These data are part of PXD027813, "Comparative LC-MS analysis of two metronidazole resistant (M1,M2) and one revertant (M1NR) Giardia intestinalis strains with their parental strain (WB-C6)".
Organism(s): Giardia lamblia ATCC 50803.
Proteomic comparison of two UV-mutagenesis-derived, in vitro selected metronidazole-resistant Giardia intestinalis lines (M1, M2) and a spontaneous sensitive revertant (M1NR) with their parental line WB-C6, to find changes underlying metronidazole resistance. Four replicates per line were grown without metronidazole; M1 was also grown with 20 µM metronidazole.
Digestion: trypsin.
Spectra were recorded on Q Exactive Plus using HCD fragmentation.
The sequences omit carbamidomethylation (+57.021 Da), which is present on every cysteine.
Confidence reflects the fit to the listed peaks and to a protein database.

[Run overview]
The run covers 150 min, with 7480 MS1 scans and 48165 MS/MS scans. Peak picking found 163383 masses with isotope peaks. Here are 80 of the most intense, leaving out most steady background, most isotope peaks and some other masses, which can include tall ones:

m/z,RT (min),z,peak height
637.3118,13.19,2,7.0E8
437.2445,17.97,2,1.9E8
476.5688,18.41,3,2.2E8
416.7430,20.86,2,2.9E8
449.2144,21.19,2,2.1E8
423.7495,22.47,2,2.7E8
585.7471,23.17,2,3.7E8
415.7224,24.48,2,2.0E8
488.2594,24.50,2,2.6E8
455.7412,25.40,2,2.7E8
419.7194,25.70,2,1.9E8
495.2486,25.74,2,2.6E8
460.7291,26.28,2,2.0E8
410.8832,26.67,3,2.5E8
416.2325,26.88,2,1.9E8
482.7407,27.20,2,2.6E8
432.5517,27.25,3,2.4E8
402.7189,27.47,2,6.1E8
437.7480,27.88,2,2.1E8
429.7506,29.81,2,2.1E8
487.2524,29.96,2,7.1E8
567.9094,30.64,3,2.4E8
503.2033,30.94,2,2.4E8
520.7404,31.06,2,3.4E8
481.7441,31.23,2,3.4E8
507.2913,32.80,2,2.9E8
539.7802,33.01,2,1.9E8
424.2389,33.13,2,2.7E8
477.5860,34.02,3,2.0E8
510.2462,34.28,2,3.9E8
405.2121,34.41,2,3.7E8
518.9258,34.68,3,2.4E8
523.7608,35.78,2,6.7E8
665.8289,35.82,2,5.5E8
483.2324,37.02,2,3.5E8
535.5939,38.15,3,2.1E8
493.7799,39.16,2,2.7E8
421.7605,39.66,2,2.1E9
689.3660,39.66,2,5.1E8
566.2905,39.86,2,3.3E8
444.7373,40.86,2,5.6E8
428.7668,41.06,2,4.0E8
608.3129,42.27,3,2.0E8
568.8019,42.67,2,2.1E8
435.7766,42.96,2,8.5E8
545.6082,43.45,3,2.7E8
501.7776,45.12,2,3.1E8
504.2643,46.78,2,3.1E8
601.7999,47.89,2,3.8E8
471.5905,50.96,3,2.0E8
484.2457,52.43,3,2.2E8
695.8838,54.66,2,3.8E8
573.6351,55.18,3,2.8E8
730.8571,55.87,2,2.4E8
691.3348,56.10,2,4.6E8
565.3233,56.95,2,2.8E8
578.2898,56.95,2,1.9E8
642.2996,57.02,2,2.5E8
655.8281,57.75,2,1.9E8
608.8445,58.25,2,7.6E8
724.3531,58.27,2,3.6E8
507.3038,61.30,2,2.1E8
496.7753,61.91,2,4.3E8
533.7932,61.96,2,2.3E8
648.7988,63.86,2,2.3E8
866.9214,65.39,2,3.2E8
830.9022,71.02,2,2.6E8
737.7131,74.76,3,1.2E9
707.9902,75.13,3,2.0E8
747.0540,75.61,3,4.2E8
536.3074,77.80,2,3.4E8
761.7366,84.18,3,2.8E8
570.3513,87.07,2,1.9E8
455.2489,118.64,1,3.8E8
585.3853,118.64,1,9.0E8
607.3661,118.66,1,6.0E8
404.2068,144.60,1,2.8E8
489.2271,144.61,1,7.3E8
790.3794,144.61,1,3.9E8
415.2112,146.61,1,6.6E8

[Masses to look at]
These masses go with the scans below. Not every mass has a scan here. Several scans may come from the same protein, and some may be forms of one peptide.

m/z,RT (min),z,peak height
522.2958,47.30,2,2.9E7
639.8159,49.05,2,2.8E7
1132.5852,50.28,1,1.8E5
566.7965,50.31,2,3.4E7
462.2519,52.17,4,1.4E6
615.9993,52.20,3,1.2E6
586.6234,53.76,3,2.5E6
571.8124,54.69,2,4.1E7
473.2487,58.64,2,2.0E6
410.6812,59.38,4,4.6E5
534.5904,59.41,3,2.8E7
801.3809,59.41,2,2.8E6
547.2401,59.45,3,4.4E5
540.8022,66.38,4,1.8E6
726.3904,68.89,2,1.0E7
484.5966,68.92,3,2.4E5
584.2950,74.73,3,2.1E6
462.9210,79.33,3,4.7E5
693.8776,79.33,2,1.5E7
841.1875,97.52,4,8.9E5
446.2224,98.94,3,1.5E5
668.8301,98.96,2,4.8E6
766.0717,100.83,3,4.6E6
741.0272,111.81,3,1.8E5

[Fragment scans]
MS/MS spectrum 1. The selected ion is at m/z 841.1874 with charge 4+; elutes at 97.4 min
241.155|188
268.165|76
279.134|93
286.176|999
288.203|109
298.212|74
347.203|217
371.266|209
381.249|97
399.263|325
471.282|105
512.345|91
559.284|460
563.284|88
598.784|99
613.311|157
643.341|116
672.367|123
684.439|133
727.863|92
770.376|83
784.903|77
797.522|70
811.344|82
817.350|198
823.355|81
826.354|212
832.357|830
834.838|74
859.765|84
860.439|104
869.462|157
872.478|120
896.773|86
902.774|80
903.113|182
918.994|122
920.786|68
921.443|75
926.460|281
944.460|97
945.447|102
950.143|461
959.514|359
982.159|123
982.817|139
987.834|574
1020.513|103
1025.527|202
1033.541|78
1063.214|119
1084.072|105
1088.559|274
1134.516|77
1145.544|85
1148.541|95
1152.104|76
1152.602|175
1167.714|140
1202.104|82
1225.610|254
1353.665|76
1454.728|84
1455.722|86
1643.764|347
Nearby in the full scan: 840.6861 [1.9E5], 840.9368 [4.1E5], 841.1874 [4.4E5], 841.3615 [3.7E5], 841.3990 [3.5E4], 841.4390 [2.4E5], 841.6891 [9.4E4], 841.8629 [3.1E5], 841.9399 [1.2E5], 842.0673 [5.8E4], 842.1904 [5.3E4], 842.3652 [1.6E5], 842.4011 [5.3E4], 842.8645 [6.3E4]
Interpreted peaks: 268.165 -> b3-H2O | 286.176 -> b3 | 298.212 -> internal ALI | 347.203 -> y3 | 371.266 -> a4 | 381.249 -> b4-H2O | 399.263 -> b4 | 512.345 -> b5 | 559.284 -> y5 | 613.311 -> y11++ | 672.367 -> y6 | 727.863 -> y13++ | 859.765 -> y23+++ | 869.462 -> y16++ | 872.478 -> y8 | 902.774 -> y24+++ | 903.113 -> y24+++ isotope | 918.994 -> y17++ | 926.460 -> y25+++ | 950.143 -> y26+++ | 959.514 -> y9 | 987.834 -> y27+++ | 1025.527 -> y28+++ | 1063.214 -> y29+++ | 1088.559 -> y10 | 1152.104 -> y21++ | 1152.602 -> y21++ isotope | 1225.610 -> y11 | 1353.665 -> y12 | 1454.728 -> y13 | 1455.722 -> y13 isotope
Best candidate: TALILAAENCHTEVVGLLTQHESSLLPDATR picked at isotope +2
Confidence: 95%
From: Axoneme-associated protein GASP-180 (GL50803_0016745, A8BBT5)

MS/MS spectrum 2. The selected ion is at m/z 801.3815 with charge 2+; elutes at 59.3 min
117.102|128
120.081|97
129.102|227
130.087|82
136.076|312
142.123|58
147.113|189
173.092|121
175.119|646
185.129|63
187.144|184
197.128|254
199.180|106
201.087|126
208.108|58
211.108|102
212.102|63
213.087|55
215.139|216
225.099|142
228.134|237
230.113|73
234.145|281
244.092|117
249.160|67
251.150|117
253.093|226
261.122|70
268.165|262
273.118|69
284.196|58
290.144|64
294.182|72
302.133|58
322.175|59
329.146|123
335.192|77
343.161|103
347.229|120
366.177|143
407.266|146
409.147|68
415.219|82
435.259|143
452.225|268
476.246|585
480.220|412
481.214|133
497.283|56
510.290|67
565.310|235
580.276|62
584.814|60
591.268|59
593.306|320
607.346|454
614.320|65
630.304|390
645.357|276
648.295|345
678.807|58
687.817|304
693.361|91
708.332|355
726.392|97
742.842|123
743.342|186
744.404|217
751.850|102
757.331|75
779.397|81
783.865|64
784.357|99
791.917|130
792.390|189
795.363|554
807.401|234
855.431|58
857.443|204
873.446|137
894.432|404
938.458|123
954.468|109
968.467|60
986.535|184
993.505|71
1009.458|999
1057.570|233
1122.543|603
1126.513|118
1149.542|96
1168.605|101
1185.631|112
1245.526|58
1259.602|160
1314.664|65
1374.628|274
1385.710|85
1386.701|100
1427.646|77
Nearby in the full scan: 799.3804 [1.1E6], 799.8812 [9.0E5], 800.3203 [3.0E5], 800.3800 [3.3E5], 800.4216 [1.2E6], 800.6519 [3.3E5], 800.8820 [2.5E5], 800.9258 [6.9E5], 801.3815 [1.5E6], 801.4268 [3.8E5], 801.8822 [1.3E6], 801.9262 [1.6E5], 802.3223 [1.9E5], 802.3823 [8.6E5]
Interpreted peaks: 120.081 -> immonium F | 175.119 -> y1 | 211.108 -> b2-NH3 | 225.099 -> internal DH-CO | 228.134 -> b2 | 244.092 -> internal QD | 251.150 -> internal HL | 253.093 -> internal DH | 273.118 -> y2-NH3 | 290.144 -> y2 | 302.133 -> internal DSV | 343.161 -> b3 | 366.177 -> internal DHL | 452.225 -> a4 | 476.246 -> y4 | 480.220 -> b4 | 565.310 -> a5 | 591.268 -> y5 | 593.306 -> b5 | 630.304 -> y11++ | 648.295 -> y6 | 678.807 -> y12-H2O++ | 687.817 -> y12++ | 708.332 -> b6 | 742.842 -> y13-H2O++ | 743.342 -> y13-H2O++ isotope | 751.850 -> y13++ | 795.363 -> y7 | 807.401 -> b7 | 894.432 -> y8 | 954.468 -> b8 | 1009.458 -> y9 | 1122.543 -> y10 | 1126.513 -> b10 | 1259.602 -> y11 | 1374.628 -> y12 | 1427.646 -> b13
Best candidate: VQDHLDVFGDSVDR
Confidence: 99%
From: Axoneme-associated protein GASP-180 (GL50803_0016745, A8BBT5)

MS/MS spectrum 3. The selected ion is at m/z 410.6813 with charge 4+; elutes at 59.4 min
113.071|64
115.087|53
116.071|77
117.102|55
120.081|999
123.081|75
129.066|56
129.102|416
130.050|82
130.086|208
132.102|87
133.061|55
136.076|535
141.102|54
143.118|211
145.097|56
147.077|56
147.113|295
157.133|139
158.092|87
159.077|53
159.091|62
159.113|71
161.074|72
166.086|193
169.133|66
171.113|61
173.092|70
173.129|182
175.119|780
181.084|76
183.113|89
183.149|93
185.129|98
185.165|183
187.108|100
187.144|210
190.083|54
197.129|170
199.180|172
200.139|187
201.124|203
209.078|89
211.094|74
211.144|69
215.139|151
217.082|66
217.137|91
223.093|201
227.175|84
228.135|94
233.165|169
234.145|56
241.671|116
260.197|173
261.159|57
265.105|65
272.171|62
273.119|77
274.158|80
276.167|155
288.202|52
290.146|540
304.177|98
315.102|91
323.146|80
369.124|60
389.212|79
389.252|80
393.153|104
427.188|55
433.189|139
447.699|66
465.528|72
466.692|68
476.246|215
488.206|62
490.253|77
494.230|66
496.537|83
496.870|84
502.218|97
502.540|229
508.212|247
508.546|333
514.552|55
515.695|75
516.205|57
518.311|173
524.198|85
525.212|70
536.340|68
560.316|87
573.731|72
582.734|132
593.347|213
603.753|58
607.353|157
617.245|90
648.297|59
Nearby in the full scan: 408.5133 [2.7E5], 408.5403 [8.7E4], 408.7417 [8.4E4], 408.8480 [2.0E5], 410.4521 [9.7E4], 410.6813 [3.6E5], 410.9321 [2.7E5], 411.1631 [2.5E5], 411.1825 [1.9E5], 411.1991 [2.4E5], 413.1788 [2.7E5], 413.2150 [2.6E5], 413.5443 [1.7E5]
Against scan 2, the neutral mass is about 37.95 Da heavier. Recurring here: that scan's b2, y1, y2, y4 and y6.
Interpreted peaks: 120.081 -> immonium F | 158.092 -> y1-NH3 | 175.119 -> y1 | 200.139 -> a2 | 228.135 -> b2 | 273.119 -> y2-NH3 | 290.146 -> y2 | 389.212 -> y3 | 433.189 -> y11+++ | 476.246 -> y4 | 488.206 -> b8-NH3++ | 515.695 -> y9-NH3++ | 524.198 -> y9++ | 525.212 -> b9++ | 573.731 -> b10-H2O++ | 582.734 -> b10++ | 617.245 -> b11-H2O++ | 648.297 -> y6
Best candidate: VQDHLDVFGDSVDR and a calcium ion in place of two protons (+37.947 Da), position not fixed by the fragments
Confidence: 90%
From: Axoneme-associated protein GASP-180 (GL50803_0016745, A8BBT5)

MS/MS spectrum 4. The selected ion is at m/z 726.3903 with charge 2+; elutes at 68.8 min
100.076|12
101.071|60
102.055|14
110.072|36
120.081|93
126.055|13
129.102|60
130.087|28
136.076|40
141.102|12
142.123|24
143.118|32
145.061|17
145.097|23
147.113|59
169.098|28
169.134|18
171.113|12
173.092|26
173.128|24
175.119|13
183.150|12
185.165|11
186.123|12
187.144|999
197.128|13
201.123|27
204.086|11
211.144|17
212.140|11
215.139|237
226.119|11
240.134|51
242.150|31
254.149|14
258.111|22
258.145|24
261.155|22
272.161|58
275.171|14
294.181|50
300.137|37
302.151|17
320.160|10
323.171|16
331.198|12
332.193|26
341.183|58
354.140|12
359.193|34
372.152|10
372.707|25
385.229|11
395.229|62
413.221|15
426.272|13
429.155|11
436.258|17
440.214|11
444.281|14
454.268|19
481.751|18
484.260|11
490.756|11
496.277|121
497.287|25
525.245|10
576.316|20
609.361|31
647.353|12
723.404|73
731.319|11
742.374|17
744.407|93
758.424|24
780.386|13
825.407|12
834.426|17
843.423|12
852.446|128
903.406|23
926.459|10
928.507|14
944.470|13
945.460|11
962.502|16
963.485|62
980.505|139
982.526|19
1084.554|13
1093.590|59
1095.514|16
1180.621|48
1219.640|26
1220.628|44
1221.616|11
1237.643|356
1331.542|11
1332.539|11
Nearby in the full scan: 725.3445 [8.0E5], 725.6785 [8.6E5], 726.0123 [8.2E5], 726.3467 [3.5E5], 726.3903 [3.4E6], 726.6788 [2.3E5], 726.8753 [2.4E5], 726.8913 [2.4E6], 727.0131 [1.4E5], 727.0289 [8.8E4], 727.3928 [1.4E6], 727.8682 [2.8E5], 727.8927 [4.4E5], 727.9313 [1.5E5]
Interpreted peaks: 101.071 -> immonium Q | 102.055 -> immonium E | 120.081 -> immonium F | 129.102 -> y1-H2O | 130.087 -> y1-NH3 | 143.118 -> internal IG-CO | 145.061 -> internal GS | 147.113 -> y1 | 171.113 -> internal IG | 173.128 -> internal SL-CO | 187.144 -> a2 | 197.128 -> b2-H2O | 201.123 -> internal SL | 215.139 -> b2 | 240.134 -> internal IGS-H2O | 242.150 -> internal LQ | 254.149 -> b3-H2O | 258.111 -> internal QE | 258.145 -> internal IGS | 272.161 -> b3 | 294.181 -> y2 | 331.198 -> a4 | 341.183 -> b4-H2O | 354.140 -> internal QEN-H2O | 359.193 -> b4 | 372.152 -> internal QEN | 395.229 -> y3 | 454.268 -> b5-H2O | 481.751 -> y8-H2O++ | 490.756 -> y8++ | 496.277 -> y4 | 609.361 -> y5 | 723.404 -> y6 | 825.407 -> b8-H2O | 843.423 -> b8 | 852.446 -> y7 | 962.502 -> y8-H2O | 963.485 -> y8-NH3 | 980.505 -> y8 | 1093.590 -> y9 | 1180.621 -> y10 | 1219.640 -> y11-H2O | 1237.643 -> y11
Best candidate: TIGSLQENITTFK
Confidence: 99%
From: Axoneme-associated protein GASP-180 (GL50803_0016745, A8BBT5)

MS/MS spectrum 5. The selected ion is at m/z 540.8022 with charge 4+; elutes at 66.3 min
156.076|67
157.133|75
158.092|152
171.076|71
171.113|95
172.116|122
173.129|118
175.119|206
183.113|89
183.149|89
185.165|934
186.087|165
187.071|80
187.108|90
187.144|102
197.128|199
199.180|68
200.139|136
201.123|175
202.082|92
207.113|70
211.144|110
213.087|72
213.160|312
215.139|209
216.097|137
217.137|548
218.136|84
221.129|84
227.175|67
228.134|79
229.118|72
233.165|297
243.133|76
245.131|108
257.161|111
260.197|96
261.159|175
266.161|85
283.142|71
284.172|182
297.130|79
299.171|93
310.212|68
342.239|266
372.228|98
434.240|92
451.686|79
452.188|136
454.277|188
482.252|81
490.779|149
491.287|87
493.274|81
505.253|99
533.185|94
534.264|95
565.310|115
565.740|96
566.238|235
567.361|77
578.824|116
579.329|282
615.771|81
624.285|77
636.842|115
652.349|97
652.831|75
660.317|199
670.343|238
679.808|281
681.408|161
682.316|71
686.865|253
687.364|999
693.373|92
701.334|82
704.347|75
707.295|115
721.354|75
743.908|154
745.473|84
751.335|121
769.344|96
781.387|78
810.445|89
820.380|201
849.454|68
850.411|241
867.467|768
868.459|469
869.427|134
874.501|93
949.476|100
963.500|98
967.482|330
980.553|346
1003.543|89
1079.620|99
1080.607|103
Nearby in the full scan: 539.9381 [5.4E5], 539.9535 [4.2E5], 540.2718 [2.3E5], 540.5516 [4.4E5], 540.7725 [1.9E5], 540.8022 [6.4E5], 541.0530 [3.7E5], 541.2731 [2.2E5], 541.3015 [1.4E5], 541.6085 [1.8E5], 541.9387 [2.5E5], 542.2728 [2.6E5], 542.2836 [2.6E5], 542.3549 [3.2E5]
Interpreted peaks: 185.165 -> a2 | 213.160 -> b2 | 266.161 -> y2-H2O | 284.172 -> y2 | 434.240 -> y8++ | 454.277 -> y4 | 482.252 -> b9-H2O++ | 490.779 -> y9++ | 567.361 -> y5 | 681.408 -> y6 | 810.445 -> y7 | 849.454 -> y8-H2O | 867.467 -> y8 | 980.553 -> y9 | 1079.620 -> y10
Best candidate: LVTLHDQSSVVLGENLGLHK picked at isotope +1
Confidence: 90%
From: Axoneme-associated protein GASP-180 (GL50803_0016745, A8BBT5)

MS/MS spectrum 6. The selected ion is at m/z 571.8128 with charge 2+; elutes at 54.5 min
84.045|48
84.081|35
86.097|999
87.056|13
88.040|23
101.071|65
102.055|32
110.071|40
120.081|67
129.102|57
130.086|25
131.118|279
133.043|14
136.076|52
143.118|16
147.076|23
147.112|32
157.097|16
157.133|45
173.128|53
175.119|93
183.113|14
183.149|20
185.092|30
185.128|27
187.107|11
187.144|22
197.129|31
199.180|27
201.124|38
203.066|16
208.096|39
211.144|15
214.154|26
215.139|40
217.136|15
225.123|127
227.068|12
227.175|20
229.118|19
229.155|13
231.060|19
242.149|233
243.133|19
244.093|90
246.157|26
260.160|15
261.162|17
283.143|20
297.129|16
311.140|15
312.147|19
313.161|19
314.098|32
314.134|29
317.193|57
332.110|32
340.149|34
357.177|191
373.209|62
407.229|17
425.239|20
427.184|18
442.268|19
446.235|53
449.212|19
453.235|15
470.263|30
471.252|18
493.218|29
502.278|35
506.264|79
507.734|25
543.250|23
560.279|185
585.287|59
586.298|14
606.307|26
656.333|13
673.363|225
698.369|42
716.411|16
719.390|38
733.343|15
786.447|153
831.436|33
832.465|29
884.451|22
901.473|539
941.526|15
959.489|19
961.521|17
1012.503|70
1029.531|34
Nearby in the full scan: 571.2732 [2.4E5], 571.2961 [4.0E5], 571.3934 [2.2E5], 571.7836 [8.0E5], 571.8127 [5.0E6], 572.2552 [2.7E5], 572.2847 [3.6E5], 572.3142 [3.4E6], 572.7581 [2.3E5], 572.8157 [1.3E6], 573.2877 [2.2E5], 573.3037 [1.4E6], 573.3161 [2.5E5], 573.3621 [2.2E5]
Interpreted peaks: 84.045 -> immonium E-H2O | 86.097 -> immonium L/I | 87.056 -> immonium N | 88.040 -> immonium D | 101.071 -> immonium Q | 102.055 -> immonium E | 175.119 -> y1 | 199.180 -> internal LL-CO | 201.124 -> internal DL-CO | 214.154 -> a2 | 225.123 -> b2-NH3 | 227.175 -> internal LL | 229.118 -> internal DL | 242.149 -> b2 | 244.093 -> internal QD | 246.157 -> y2 | 317.193 -> y3 | 340.149 -> b3-NH3 | 357.177 -> b3 | 442.268 -> a4 | 446.235 -> y4 | 453.235 -> b4-NH3 | 470.263 -> b4 | 506.264 -> y9-H2O++ | 543.250 -> y5-NH3 | 560.279 -> y5 | 656.333 -> y6-NH3 | 673.363 -> y6 | 786.447 -> y7 | 884.451 -> y8-NH3 | 901.473 -> y8 | 1012.503 -> y9-NH3 | 1029.531 -> y9
Best candidate: LQDLLNEAAR
Confidence: 99%
From: Axoneme-associated protein GASP-180 (GL50803_0016745, A8BBT5)

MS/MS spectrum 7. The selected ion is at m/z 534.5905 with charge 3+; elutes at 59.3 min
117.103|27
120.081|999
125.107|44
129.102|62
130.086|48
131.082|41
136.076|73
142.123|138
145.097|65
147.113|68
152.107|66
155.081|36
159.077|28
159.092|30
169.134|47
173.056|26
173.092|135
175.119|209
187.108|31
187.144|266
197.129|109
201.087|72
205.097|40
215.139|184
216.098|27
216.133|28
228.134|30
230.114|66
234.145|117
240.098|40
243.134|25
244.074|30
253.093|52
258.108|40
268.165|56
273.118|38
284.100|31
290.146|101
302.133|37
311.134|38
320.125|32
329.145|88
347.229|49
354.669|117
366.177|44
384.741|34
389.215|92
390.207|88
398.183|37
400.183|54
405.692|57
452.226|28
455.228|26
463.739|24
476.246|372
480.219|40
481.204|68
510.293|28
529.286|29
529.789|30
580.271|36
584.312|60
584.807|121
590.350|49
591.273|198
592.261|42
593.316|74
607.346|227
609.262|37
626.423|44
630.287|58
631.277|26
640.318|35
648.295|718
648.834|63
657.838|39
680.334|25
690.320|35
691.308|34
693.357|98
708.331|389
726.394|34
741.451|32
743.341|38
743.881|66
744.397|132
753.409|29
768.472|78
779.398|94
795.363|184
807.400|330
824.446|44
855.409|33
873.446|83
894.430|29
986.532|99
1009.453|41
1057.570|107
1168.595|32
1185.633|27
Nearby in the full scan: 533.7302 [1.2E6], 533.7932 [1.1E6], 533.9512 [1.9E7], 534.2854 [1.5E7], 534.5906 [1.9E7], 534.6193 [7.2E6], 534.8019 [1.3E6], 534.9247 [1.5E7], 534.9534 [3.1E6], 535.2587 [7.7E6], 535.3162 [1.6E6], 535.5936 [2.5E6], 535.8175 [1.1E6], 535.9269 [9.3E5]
Same neutral mass as scan 2, at another charge and at about the same time. Shared peaks include scan 2's y1, y2, y4, y5, y6, y7, y8 and y9.
Interpreted peaks: 120.081 -> immonium F | 173.056 -> internal GD | 175.119 -> y1 | 187.108 -> internal SV | 205.097 -> internal FG | 228.134 -> b2 | 230.114 -> y4-NH3++ | 253.093 -> internal DH | 273.118 -> y2-NH3 | 290.146 -> y2 | 302.133 -> internal DSV | 320.125 -> internal FGD | 354.669 -> b6++ | 366.177 -> internal DHL | 389.215 -> y3 | 398.183 -> y7++ | 452.226 -> a4 | 476.246 -> y4 | 480.219 -> b4 | 481.204 -> internal DHLD | 591.273 -> y5 | 630.287 -> y6-H2O | 648.295 -> y6 | 680.334 -> a6 | 690.320 -> b6-H2O | 691.308 -> b6-NH3 | 708.331 -> b6 | 743.341 -> y13-NH3++ | 795.363 -> y7 | 807.400 -> b7 | 894.430 -> y8 | 1009.453 -> y9
Best candidate: VQDHLDVFGDSVDR
Confidence: 99%
From: Axoneme-associated protein GASP-180 (GL50803_0016745, A8BBT5)
Further peaks fit a co-eluting peptide: LTAEQALEHPYLSK [z=3] - 147.113 -> y1 | 215.139 -> b2 | 234.145 -> y2 | 347.229 -> y3 | 510.293 -> y4 | 607.346 -> y5 | 873.446 -> y7 | 986.532 -> y8 | 1057.570 -> y9 | 1185.633 -> y10

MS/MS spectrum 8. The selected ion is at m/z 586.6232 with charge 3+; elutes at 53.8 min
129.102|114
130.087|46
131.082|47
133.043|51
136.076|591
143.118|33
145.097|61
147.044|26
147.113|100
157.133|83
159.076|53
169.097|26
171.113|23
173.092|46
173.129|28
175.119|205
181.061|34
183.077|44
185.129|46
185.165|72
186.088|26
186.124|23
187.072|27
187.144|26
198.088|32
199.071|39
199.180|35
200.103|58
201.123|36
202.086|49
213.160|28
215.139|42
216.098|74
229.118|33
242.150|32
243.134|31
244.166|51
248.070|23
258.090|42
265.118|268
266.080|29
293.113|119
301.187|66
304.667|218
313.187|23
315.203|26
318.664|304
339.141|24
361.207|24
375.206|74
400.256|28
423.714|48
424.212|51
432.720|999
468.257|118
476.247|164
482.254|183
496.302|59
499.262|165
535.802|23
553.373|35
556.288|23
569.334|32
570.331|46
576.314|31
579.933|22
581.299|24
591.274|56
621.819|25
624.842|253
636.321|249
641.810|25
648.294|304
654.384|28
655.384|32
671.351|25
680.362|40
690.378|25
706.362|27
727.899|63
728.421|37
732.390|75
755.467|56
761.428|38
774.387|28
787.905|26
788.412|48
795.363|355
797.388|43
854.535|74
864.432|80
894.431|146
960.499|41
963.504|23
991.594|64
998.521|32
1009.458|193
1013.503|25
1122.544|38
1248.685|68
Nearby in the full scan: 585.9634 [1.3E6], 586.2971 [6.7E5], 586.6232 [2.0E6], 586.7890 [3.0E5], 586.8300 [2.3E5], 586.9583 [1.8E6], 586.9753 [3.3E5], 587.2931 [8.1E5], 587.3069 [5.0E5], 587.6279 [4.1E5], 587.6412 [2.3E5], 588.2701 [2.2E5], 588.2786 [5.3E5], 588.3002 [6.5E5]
Compared with scan 7, the neutral mass is about 156.10 Da heavier. The peaks in common include that scan's y1, y4, y5, y6, y7, y8 and y9. Moved by the same mass, divided by the ion's charge: that scan's b4 to 636.321 (b5 here), b6 to 864.432 (b7 here), b6++ to 432.720 (b7++ here), b7 to 963.504 (b8 here).
Interpreted peaks: 175.119 -> y1 | 201.123 -> internal LD-CO | 229.118 -> internal LD | 318.664 -> b5++ | 375.206 -> b6++ | 423.714 -> b7-H2O++ | 424.212 -> b7-H2O++ isotope | 432.720 -> b7++ | 476.247 -> y4 | 482.254 -> b8++ | 499.262 -> b4 | 591.274 -> y5 | 636.321 -> b5 | 641.810 -> b11++ | 648.294 -> y6 | 795.363 -> y7 | 864.432 -> b7 | 894.431 -> y8 | 963.504 -> b8 | 1009.458 -> y9 | 1122.544 -> y10
Best candidate: RVQDHLDVFGDSVDR
Confidence: 99%
From: Axoneme-associated protein GASP-180 (GL50803_0016745, A8BBT5)

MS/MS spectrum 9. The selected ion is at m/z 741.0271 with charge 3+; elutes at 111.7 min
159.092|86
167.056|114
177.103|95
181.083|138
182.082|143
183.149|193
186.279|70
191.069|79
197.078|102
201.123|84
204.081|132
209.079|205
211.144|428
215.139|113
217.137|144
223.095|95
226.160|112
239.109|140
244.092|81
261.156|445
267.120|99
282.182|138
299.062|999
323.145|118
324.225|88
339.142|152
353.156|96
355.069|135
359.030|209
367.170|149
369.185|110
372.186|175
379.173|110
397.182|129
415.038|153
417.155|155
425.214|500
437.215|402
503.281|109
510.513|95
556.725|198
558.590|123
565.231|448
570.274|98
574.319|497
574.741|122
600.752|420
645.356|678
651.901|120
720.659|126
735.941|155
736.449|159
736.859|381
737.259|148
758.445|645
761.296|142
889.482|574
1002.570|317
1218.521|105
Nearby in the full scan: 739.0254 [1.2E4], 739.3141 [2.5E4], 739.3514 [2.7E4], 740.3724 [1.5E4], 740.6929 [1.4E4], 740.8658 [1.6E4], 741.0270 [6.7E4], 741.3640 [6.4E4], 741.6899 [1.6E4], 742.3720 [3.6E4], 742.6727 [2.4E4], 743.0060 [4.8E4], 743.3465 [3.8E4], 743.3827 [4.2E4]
Interpreted peaks: 204.081 -> a2 | 261.156 -> y2 | 372.186 -> y3-H2O | 417.155 -> b4 | 503.281 -> y4 | 574.319 -> y5 | 645.356 -> y6 | 758.445 -> y7 | 761.296 -> b7 | 889.482 -> y8 | 1002.570 -> y9 | 1218.521 -> b12
Best candidate: CAGQTNEN(+0.98)GLTALMIAALENK picked at isotope +1
Confidence: 85%
Next best: something unlisted (prob. 15%)
From: Axoneme-associated protein GASP-180 (GL50803_0016745, A8BBT5)

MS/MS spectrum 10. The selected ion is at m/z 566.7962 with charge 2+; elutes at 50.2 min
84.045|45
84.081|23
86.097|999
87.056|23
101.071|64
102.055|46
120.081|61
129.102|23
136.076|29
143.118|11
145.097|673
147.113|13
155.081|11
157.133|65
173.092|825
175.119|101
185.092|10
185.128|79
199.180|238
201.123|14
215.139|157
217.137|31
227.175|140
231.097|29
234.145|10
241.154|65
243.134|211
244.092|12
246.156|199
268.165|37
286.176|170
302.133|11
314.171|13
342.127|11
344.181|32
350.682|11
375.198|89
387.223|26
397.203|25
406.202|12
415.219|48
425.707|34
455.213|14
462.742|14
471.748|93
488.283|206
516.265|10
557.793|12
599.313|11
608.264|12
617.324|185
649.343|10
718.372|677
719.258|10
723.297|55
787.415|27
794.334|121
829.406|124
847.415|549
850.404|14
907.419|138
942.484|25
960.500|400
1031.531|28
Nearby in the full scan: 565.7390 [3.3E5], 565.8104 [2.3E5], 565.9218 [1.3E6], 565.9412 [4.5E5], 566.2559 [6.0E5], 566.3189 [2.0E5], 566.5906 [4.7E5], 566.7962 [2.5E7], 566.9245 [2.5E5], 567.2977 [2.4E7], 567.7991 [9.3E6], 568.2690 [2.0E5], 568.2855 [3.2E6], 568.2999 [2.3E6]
Interpreted peaks: 84.045 -> immonium E-H2O | 86.097 -> immonium L/I | 102.055 -> immonium E | 145.097 -> a2 | 155.081 -> b2-H2O | 157.133 -> internal AL-CO | 173.092 -> b2 | 175.119 -> y1 | 185.128 -> internal AL | 215.139 -> internal LE-CO | 231.097 -> internal ET | 243.134 -> internal LE | 246.156 -> y2 | 268.165 -> b3-H2O | 286.176 -> b3 | 314.171 -> internal ALE | 344.181 -> internal LET | 350.682 -> y6-H2O++ | 375.198 -> y3 | 387.223 -> a4 | 415.219 -> b4 | 471.748 -> y8-H2O++ | 488.283 -> y4 | 516.265 -> b5 | 557.793 -> p-H2O++ | 599.313 -> y5-H2O | 617.324 -> y5 | 718.372 -> y6 | 829.406 -> y7-H2O | 847.415 -> y7 | 942.484 -> y8-H2O | 960.500 -> y8 | 1031.531 -> y9
Best candidate: TALETELEAR
Confidence: 99%
From: Axoneme-associated protein GASP-180 (GL50803_0016745, A8BBT5)

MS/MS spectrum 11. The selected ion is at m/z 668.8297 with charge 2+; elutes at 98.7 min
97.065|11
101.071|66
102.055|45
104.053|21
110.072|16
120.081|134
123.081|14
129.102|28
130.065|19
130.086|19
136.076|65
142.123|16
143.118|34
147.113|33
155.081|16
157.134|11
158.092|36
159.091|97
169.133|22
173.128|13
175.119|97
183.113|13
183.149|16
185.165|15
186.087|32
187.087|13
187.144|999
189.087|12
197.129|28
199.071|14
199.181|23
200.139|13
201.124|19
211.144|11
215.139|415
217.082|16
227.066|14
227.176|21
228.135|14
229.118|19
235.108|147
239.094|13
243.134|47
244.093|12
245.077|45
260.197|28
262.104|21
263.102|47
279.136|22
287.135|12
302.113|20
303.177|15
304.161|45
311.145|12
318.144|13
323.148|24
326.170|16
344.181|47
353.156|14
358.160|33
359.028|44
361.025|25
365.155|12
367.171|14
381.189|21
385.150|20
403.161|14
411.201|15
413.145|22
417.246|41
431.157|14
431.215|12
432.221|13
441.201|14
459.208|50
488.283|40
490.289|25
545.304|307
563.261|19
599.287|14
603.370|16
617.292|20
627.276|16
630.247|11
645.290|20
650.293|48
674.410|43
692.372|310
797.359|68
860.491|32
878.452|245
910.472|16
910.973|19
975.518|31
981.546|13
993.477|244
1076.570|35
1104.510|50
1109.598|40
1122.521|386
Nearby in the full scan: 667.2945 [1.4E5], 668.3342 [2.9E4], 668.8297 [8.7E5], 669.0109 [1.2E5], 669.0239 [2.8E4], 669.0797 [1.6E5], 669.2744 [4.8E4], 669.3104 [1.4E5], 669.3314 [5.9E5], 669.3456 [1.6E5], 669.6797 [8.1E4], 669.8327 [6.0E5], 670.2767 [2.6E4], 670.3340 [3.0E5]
Interpreted peaks: 102.055 -> immonium E | 120.081 -> immonium F | 158.092 -> y1-NH3 | 159.091 -> immonium W | 175.119 -> y1 | 187.144 -> a2 | 197.129 -> b2-H2O | 215.139 -> b2 | 217.082 -> internal ED-CO | 227.066 -> internal ED-H2O | 243.134 -> internal LE | 245.077 -> internal ED | 287.135 -> y2-NH3 | 302.113 -> internal DW | 304.161 -> y2 | 326.170 -> b3-H2O | 344.181 -> b3 | 358.160 -> internal LED | 413.145 -> internal EDW-H2O | 417.246 -> y3 | 431.157 -> internal EDW | 431.215 -> y7-NH3++ | 441.201 -> b4-H2O | 459.208 -> b4 | 488.283 -> y4 | 545.304 -> y5 | 617.292 -> a5 | 627.276 -> b5-H2O | 645.290 -> b5 | 692.372 -> y6 | 878.452 -> y7 | 993.477 -> y8 | 1104.510 -> y9-H2O | 1122.521 -> y9
Best candidate: TLEDWFGAIER
Confidence: 99%
From: Axoneme-associated protein GASP-180 (GL50803_0016745, A8BBT5)

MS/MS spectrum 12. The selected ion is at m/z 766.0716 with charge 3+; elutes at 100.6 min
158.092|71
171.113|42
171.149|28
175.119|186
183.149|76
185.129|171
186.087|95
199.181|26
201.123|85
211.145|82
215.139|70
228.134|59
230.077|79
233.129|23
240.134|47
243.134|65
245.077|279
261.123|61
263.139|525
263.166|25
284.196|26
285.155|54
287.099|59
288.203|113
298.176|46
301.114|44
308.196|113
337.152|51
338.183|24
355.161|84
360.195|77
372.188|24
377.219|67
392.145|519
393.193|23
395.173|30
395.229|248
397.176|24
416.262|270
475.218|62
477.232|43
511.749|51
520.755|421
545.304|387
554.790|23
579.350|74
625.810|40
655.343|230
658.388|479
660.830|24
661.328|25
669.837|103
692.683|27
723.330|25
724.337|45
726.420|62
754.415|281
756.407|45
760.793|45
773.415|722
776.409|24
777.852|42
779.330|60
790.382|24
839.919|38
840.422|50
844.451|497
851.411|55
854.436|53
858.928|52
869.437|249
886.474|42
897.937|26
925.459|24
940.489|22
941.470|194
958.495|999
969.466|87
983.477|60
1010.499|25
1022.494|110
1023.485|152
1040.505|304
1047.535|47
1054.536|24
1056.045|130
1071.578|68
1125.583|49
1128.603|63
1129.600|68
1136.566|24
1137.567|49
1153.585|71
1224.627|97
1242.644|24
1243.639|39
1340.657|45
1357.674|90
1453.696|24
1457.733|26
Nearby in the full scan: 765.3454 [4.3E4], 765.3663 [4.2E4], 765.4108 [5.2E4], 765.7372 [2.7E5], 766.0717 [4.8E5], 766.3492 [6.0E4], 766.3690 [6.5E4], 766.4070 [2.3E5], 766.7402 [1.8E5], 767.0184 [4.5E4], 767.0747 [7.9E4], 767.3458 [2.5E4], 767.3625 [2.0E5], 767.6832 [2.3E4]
Interpreted peaks: 158.092 -> y1-NH3 | 171.113 -> internal GL | 175.119 -> y1 | 183.149 -> internal LP-CO | 185.129 -> b2 | 186.087 -> internal NA | 201.123 -> internal LS | 211.145 -> internal LP | 215.139 -> internal LE-CO | 228.134 -> internal LN | 230.077 -> internal DN | 233.129 -> internal PY-CO | 243.134 -> internal LE | 261.123 -> internal PY | 263.139 -> internal YV | 285.155 -> internal NGL | 287.099 -> internal DNG | 288.203 -> y2 | 298.176 -> internal PLS | 301.114 -> internal NAD | 308.196 -> internal LPP | 395.229 -> internal PPLS | 416.262 -> y3 | 475.218 -> internal PYVD | 545.304 -> y4 | 579.350 -> b6 | 655.343 -> internal PPLSPY | 658.388 -> y5 | 773.415 -> y6 | 844.451 -> y7 | 858.928 -> y15++ | 940.489 -> y8-H2O | 941.470 -> y8-NH3 | 958.495 -> y8 | 1047.535 -> y19-NH3++ | 1056.045 -> y19++ | 1071.578 -> y9 | 1128.603 -> y10 | 1129.600 -> y10 isotope | 1224.627 -> b12 | 1242.644 -> y11 | 1243.639 -> y11 isotope | 1357.674 -> y12
Best candidate: ALPPLSPYVDNGLNADLEQLR picked at isotope +1
Confidence: 99%
From: Axoneme-associated protein GASP-180 (GL50803_0016745, A8BBT5)

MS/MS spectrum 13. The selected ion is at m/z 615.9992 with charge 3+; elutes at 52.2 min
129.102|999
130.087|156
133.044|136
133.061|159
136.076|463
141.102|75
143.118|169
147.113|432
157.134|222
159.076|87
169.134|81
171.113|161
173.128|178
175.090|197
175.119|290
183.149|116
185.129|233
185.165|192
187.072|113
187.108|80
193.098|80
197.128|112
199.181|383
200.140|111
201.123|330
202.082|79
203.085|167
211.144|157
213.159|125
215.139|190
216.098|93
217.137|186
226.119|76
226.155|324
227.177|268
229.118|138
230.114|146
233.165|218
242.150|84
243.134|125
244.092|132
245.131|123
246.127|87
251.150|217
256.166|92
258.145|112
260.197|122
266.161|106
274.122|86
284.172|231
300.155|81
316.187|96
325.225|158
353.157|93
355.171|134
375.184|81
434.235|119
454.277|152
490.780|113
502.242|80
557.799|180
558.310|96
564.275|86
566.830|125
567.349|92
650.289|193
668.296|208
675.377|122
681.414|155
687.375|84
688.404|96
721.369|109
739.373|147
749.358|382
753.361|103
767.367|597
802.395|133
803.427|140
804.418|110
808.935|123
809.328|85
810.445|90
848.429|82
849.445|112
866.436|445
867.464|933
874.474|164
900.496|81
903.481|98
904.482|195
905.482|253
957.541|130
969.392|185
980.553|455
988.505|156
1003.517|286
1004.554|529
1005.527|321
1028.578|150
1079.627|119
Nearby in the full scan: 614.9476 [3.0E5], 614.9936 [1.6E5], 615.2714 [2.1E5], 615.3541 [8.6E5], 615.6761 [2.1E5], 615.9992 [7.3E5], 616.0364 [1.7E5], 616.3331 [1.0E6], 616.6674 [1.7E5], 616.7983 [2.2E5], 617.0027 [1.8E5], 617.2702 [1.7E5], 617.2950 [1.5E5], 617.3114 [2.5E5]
Interpreted peaks: 129.102 -> y1-H2O | 130.087 -> y1-NH3 | 147.113 -> y1 | 251.150 -> b2 | 266.161 -> y2-H2O | 284.172 -> y2 | 300.155 -> internal LGE | 375.184 -> b7-H2O++ | 434.235 -> y8++ | 454.277 -> y4 | 490.780 -> y9++ | 650.289 -> b6-H2O | 668.296 -> b6 | 739.373 -> a7 | 749.358 -> b7-H2O | 767.367 -> b7 | 810.445 -> y7 | 848.429 -> b8-H2O | 866.436 -> b8 | 867.464 -> y8 | 980.553 -> y9 | 1079.627 -> y10
Best candidate: LHDQSSVVLGENLGLHK
Confidence: 99%
From: Axoneme-associated protein GASP-180 (GL50803_0016745, A8BBT5)

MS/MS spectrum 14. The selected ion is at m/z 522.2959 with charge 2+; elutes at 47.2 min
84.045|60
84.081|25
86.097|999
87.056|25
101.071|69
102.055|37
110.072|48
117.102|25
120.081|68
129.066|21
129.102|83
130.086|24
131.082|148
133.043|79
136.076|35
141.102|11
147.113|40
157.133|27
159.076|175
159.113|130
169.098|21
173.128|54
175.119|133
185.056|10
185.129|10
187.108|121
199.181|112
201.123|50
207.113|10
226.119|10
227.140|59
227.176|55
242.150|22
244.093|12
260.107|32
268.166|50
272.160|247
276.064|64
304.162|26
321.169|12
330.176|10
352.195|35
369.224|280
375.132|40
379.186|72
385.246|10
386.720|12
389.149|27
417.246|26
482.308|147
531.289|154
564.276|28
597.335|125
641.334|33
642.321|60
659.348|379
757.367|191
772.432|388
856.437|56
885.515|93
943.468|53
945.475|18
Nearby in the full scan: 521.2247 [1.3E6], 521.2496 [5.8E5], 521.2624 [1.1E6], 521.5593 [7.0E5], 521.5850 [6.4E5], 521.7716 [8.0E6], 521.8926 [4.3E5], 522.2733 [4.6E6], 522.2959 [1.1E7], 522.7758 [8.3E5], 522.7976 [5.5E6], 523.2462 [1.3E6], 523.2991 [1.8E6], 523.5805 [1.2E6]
Interpreted peaks: 84.045 -> immonium E-H2O | 86.097 -> immonium L/I | 87.056 -> immonium N | 101.071 -> immonium Q | 102.055 -> immonium E | 131.082 -> a2 | 157.133 -> internal AI-CO | 159.076 -> b2 | 175.119 -> y1 | 185.129 -> internal AI | 199.181 -> internal II-CO | 227.176 -> internal II | 242.150 -> internal IQ | 272.160 -> b3 | 304.162 -> y2 | 321.169 -> y5-H2O++ | 330.176 -> y5++ | 385.246 -> b4 | 386.720 -> y6++ | 417.246 -> y3 | 531.289 -> y4 | 641.334 -> y5-H2O | 642.321 -> y5-NH3 | 659.348 -> y5 | 772.432 -> y6 | 885.515 -> y7
Best candidate: SAIIQNLER
Confidence: 99%
From: Axoneme-associated protein GASP-180 (GL50803_0016745, A8BBT5)
Further peaks fit a co-eluting peptide: VSVCDIPPR [z=2] - 187.108 -> b2 | 369.224 -> y3 | 482.308 -> y4 | 597.335 -> y5 | 757.367 -> y6 | 856.437 -> y7 | 943.468 -> y8

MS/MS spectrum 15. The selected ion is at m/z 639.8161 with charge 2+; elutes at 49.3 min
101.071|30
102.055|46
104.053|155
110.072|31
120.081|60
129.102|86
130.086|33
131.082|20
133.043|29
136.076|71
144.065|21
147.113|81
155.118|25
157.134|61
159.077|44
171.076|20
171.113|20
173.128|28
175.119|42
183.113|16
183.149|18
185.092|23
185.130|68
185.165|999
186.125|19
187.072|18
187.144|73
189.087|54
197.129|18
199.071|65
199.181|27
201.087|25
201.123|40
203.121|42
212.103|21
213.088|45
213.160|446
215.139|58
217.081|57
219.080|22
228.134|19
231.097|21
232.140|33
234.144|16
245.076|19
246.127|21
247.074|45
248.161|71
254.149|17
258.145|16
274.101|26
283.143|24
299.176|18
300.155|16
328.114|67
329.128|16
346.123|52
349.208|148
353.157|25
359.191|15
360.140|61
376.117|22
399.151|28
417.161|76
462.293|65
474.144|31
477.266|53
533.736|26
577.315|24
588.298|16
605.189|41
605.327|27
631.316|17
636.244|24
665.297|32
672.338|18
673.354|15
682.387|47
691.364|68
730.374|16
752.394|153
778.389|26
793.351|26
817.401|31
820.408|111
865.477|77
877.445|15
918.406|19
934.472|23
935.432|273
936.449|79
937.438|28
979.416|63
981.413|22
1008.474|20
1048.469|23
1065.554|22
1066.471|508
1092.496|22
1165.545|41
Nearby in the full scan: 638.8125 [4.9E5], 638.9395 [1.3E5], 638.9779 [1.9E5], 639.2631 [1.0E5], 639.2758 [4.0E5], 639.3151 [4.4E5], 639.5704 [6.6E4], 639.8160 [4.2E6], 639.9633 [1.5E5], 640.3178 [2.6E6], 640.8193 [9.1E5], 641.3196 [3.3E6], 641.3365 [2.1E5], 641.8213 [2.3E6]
Interpreted peaks: 102.055 -> immonium E | 104.053 -> immonium M | 129.102 -> y1-H2O | 130.086 -> y1-NH3 | 147.113 -> y1 | 185.165 -> a2 | 187.144 -> internal IT-CO | 197.129 -> internal IT-H2O | 213.160 -> b2 | 215.139 -> internal IT | 217.081 -> internal DE-CO | 219.080 -> internal MD-CO | 245.076 -> internal DE | 247.074 -> internal MD | 248.161 -> y2 | 349.208 -> y3 | 376.117 -> internal MDE | 462.293 -> y4 | 474.144 -> internal DEND | 533.736 -> y9++ | 577.315 -> y5 | 673.354 -> y6-H2O | 691.364 -> y6 | 820.408 -> y7 | 918.406 -> y8-NH3 | 935.432 -> y8 | 1048.469 -> y9-H2O | 1066.471 -> y9 | 1165.545 -> y10
Best candidate: LVMDENDITTK
Confidence: 99%
From: Axoneme-associated protein GASP-180 (GL50803_0016745, A8BBT5)

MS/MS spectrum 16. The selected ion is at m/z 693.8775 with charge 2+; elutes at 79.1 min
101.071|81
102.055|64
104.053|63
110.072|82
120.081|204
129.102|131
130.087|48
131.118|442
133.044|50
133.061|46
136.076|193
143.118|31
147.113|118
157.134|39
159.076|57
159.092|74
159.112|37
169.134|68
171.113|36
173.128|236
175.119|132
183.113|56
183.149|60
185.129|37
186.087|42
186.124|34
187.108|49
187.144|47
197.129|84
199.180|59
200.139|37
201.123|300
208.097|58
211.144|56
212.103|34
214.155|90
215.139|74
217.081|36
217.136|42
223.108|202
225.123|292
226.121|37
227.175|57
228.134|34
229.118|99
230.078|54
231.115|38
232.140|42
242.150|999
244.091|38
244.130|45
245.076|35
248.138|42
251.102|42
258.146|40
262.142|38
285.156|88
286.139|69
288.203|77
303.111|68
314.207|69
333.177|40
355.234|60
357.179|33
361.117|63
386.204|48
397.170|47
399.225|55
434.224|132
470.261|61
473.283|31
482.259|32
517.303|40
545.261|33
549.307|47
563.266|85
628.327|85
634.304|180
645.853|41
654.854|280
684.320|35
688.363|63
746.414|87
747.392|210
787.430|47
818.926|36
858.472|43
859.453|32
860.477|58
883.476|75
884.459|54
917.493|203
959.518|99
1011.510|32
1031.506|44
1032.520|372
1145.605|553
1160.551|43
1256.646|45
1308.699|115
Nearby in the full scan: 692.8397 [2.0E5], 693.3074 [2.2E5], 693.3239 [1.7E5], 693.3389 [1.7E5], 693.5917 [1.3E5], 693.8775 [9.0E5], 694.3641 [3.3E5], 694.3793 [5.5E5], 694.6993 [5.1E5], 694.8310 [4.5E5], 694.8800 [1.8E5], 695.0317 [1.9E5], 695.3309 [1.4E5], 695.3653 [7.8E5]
Interpreted peaks: 101.071 -> immonium Q | 102.055 -> immonium E | 129.102 -> y1-H2O | 130.087 -> y1-NH3 | 147.113 -> y1 | 214.155 -> a2 | 225.123 -> b2-NH3 | 242.150 -> b2 | 244.130 -> y2-H2O | 262.142 -> y2 | 286.139 -> internal IDG | 333.177 -> y3 | 355.234 -> b3 | 357.179 -> internal QID | 399.225 -> internal IDGL | 434.224 -> y4 | 470.261 -> b4 | 545.261 -> y5-H2O | 563.266 -> y5 | 628.327 -> y12-H2O++ | 634.304 -> y6 | 747.392 -> y7 | 860.477 -> y8 | 917.493 -> y9 | 1032.520 -> y10 | 1145.605 -> y11 | 1256.646 -> y12-NH3
Best candidate: LQIDGLLAETADK
Confidence: 99%
From: Axoneme-associated protein GASP-180 (GL50803_0016745, A8BBT5)

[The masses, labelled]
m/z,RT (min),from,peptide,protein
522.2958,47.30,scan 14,SAIIQNLER,Axoneme-associated protein GASP-180 (A8BBT5)
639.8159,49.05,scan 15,LVMDENDITTK,Axoneme-associated protein GASP-180 (A8BBT5)
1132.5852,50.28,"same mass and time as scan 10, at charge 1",TALETELEAR,Axoneme-associated protein GASP-180 (A8BBT5)
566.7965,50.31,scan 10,TALETELEAR,Axoneme-associated protein GASP-180 (A8BBT5)
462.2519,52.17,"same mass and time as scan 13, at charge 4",LHDQSSVVLGENLGLHK,Axoneme-associated protein GASP-180 (A8BBT5)
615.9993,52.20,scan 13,LHDQSSVVLGENLGLHK,Axoneme-associated protein GASP-180 (A8BBT5)
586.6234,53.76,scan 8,RVQDHLDVFGDSVDR,Axoneme-associated protein GASP-180 (A8BBT5)
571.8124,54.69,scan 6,LQDLLNEAAR,Axoneme-associated protein GASP-180 (A8BBT5)
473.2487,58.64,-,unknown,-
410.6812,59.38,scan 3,"VQDHLDVFGDSVDR and a calcium ion in place of two protons (+37.947 Da), position not fixed by the fragments",Axoneme-associated protein GASP-180 (A8BBT5)
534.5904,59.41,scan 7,VQDHLDVFGDSVDR,Axoneme-associated protein GASP-180 (A8BBT5)
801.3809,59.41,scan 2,VQDHLDVFGDSVDR,Axoneme-associated protein GASP-180 (A8BBT5)
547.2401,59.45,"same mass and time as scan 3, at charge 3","VQDHLDVFGDSVDR, carrying a calcium ion in place of two protons (+37.947 Da) at an undetermined site",Axoneme-associated protein GASP-180 (A8BBT5)
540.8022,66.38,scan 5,LVTLHDQSSVVLGENLGLHK picked at isotope +1,Axoneme-associated protein GASP-180 (A8BBT5)
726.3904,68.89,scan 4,TIGSLQENITTFK,Axoneme-associated protein GASP-180 (A8BBT5)
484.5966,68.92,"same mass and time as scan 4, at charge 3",TIGSLQENITTFK,Axoneme-associated protein GASP-180 (A8BBT5)
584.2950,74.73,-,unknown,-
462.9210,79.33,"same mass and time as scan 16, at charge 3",LQIDGLLAETADK,Axoneme-associated protein GASP-180 (A8BBT5)
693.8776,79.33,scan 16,LQIDGLLAETADK,Axoneme-associated protein GASP-180 (A8BBT5)
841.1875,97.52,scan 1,TALILAAENCHTEVVGLLTQHESSLLPDATR picked at isotope +2,Axoneme-associated protein GASP-180 (A8BBT5)
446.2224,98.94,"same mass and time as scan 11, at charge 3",TLEDWFGAIER,Axoneme-associated protein GASP-180 (A8BBT5)
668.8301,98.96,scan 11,TLEDWFGAIER,Axoneme-associated protein GASP-180 (A8BBT5)
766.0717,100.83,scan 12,ALPPLSPYVDNGLNADLEQLR picked at isotope +1,Axoneme-associated protein GASP-180 (A8BBT5)
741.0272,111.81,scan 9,CAGQTNEN(+0.98)GLTALMIAALENK picked at isotope +1,Axoneme-associated protein GASP-180 (A8BBT5)

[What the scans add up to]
- Scans 1, 2, 3, 4, 5, 6, 7, 8, 9, 10, 11, 12, 13, 14, 15 and 16: 14 peptides of Axoneme-associated protein GASP-180 (GL50803_0016745, A8BBT5). These scans cover residues 5-15, 20-34, 59-79, 86-96, 162-192, 228-237, 245-299 and 351-381 of its 1039 residues.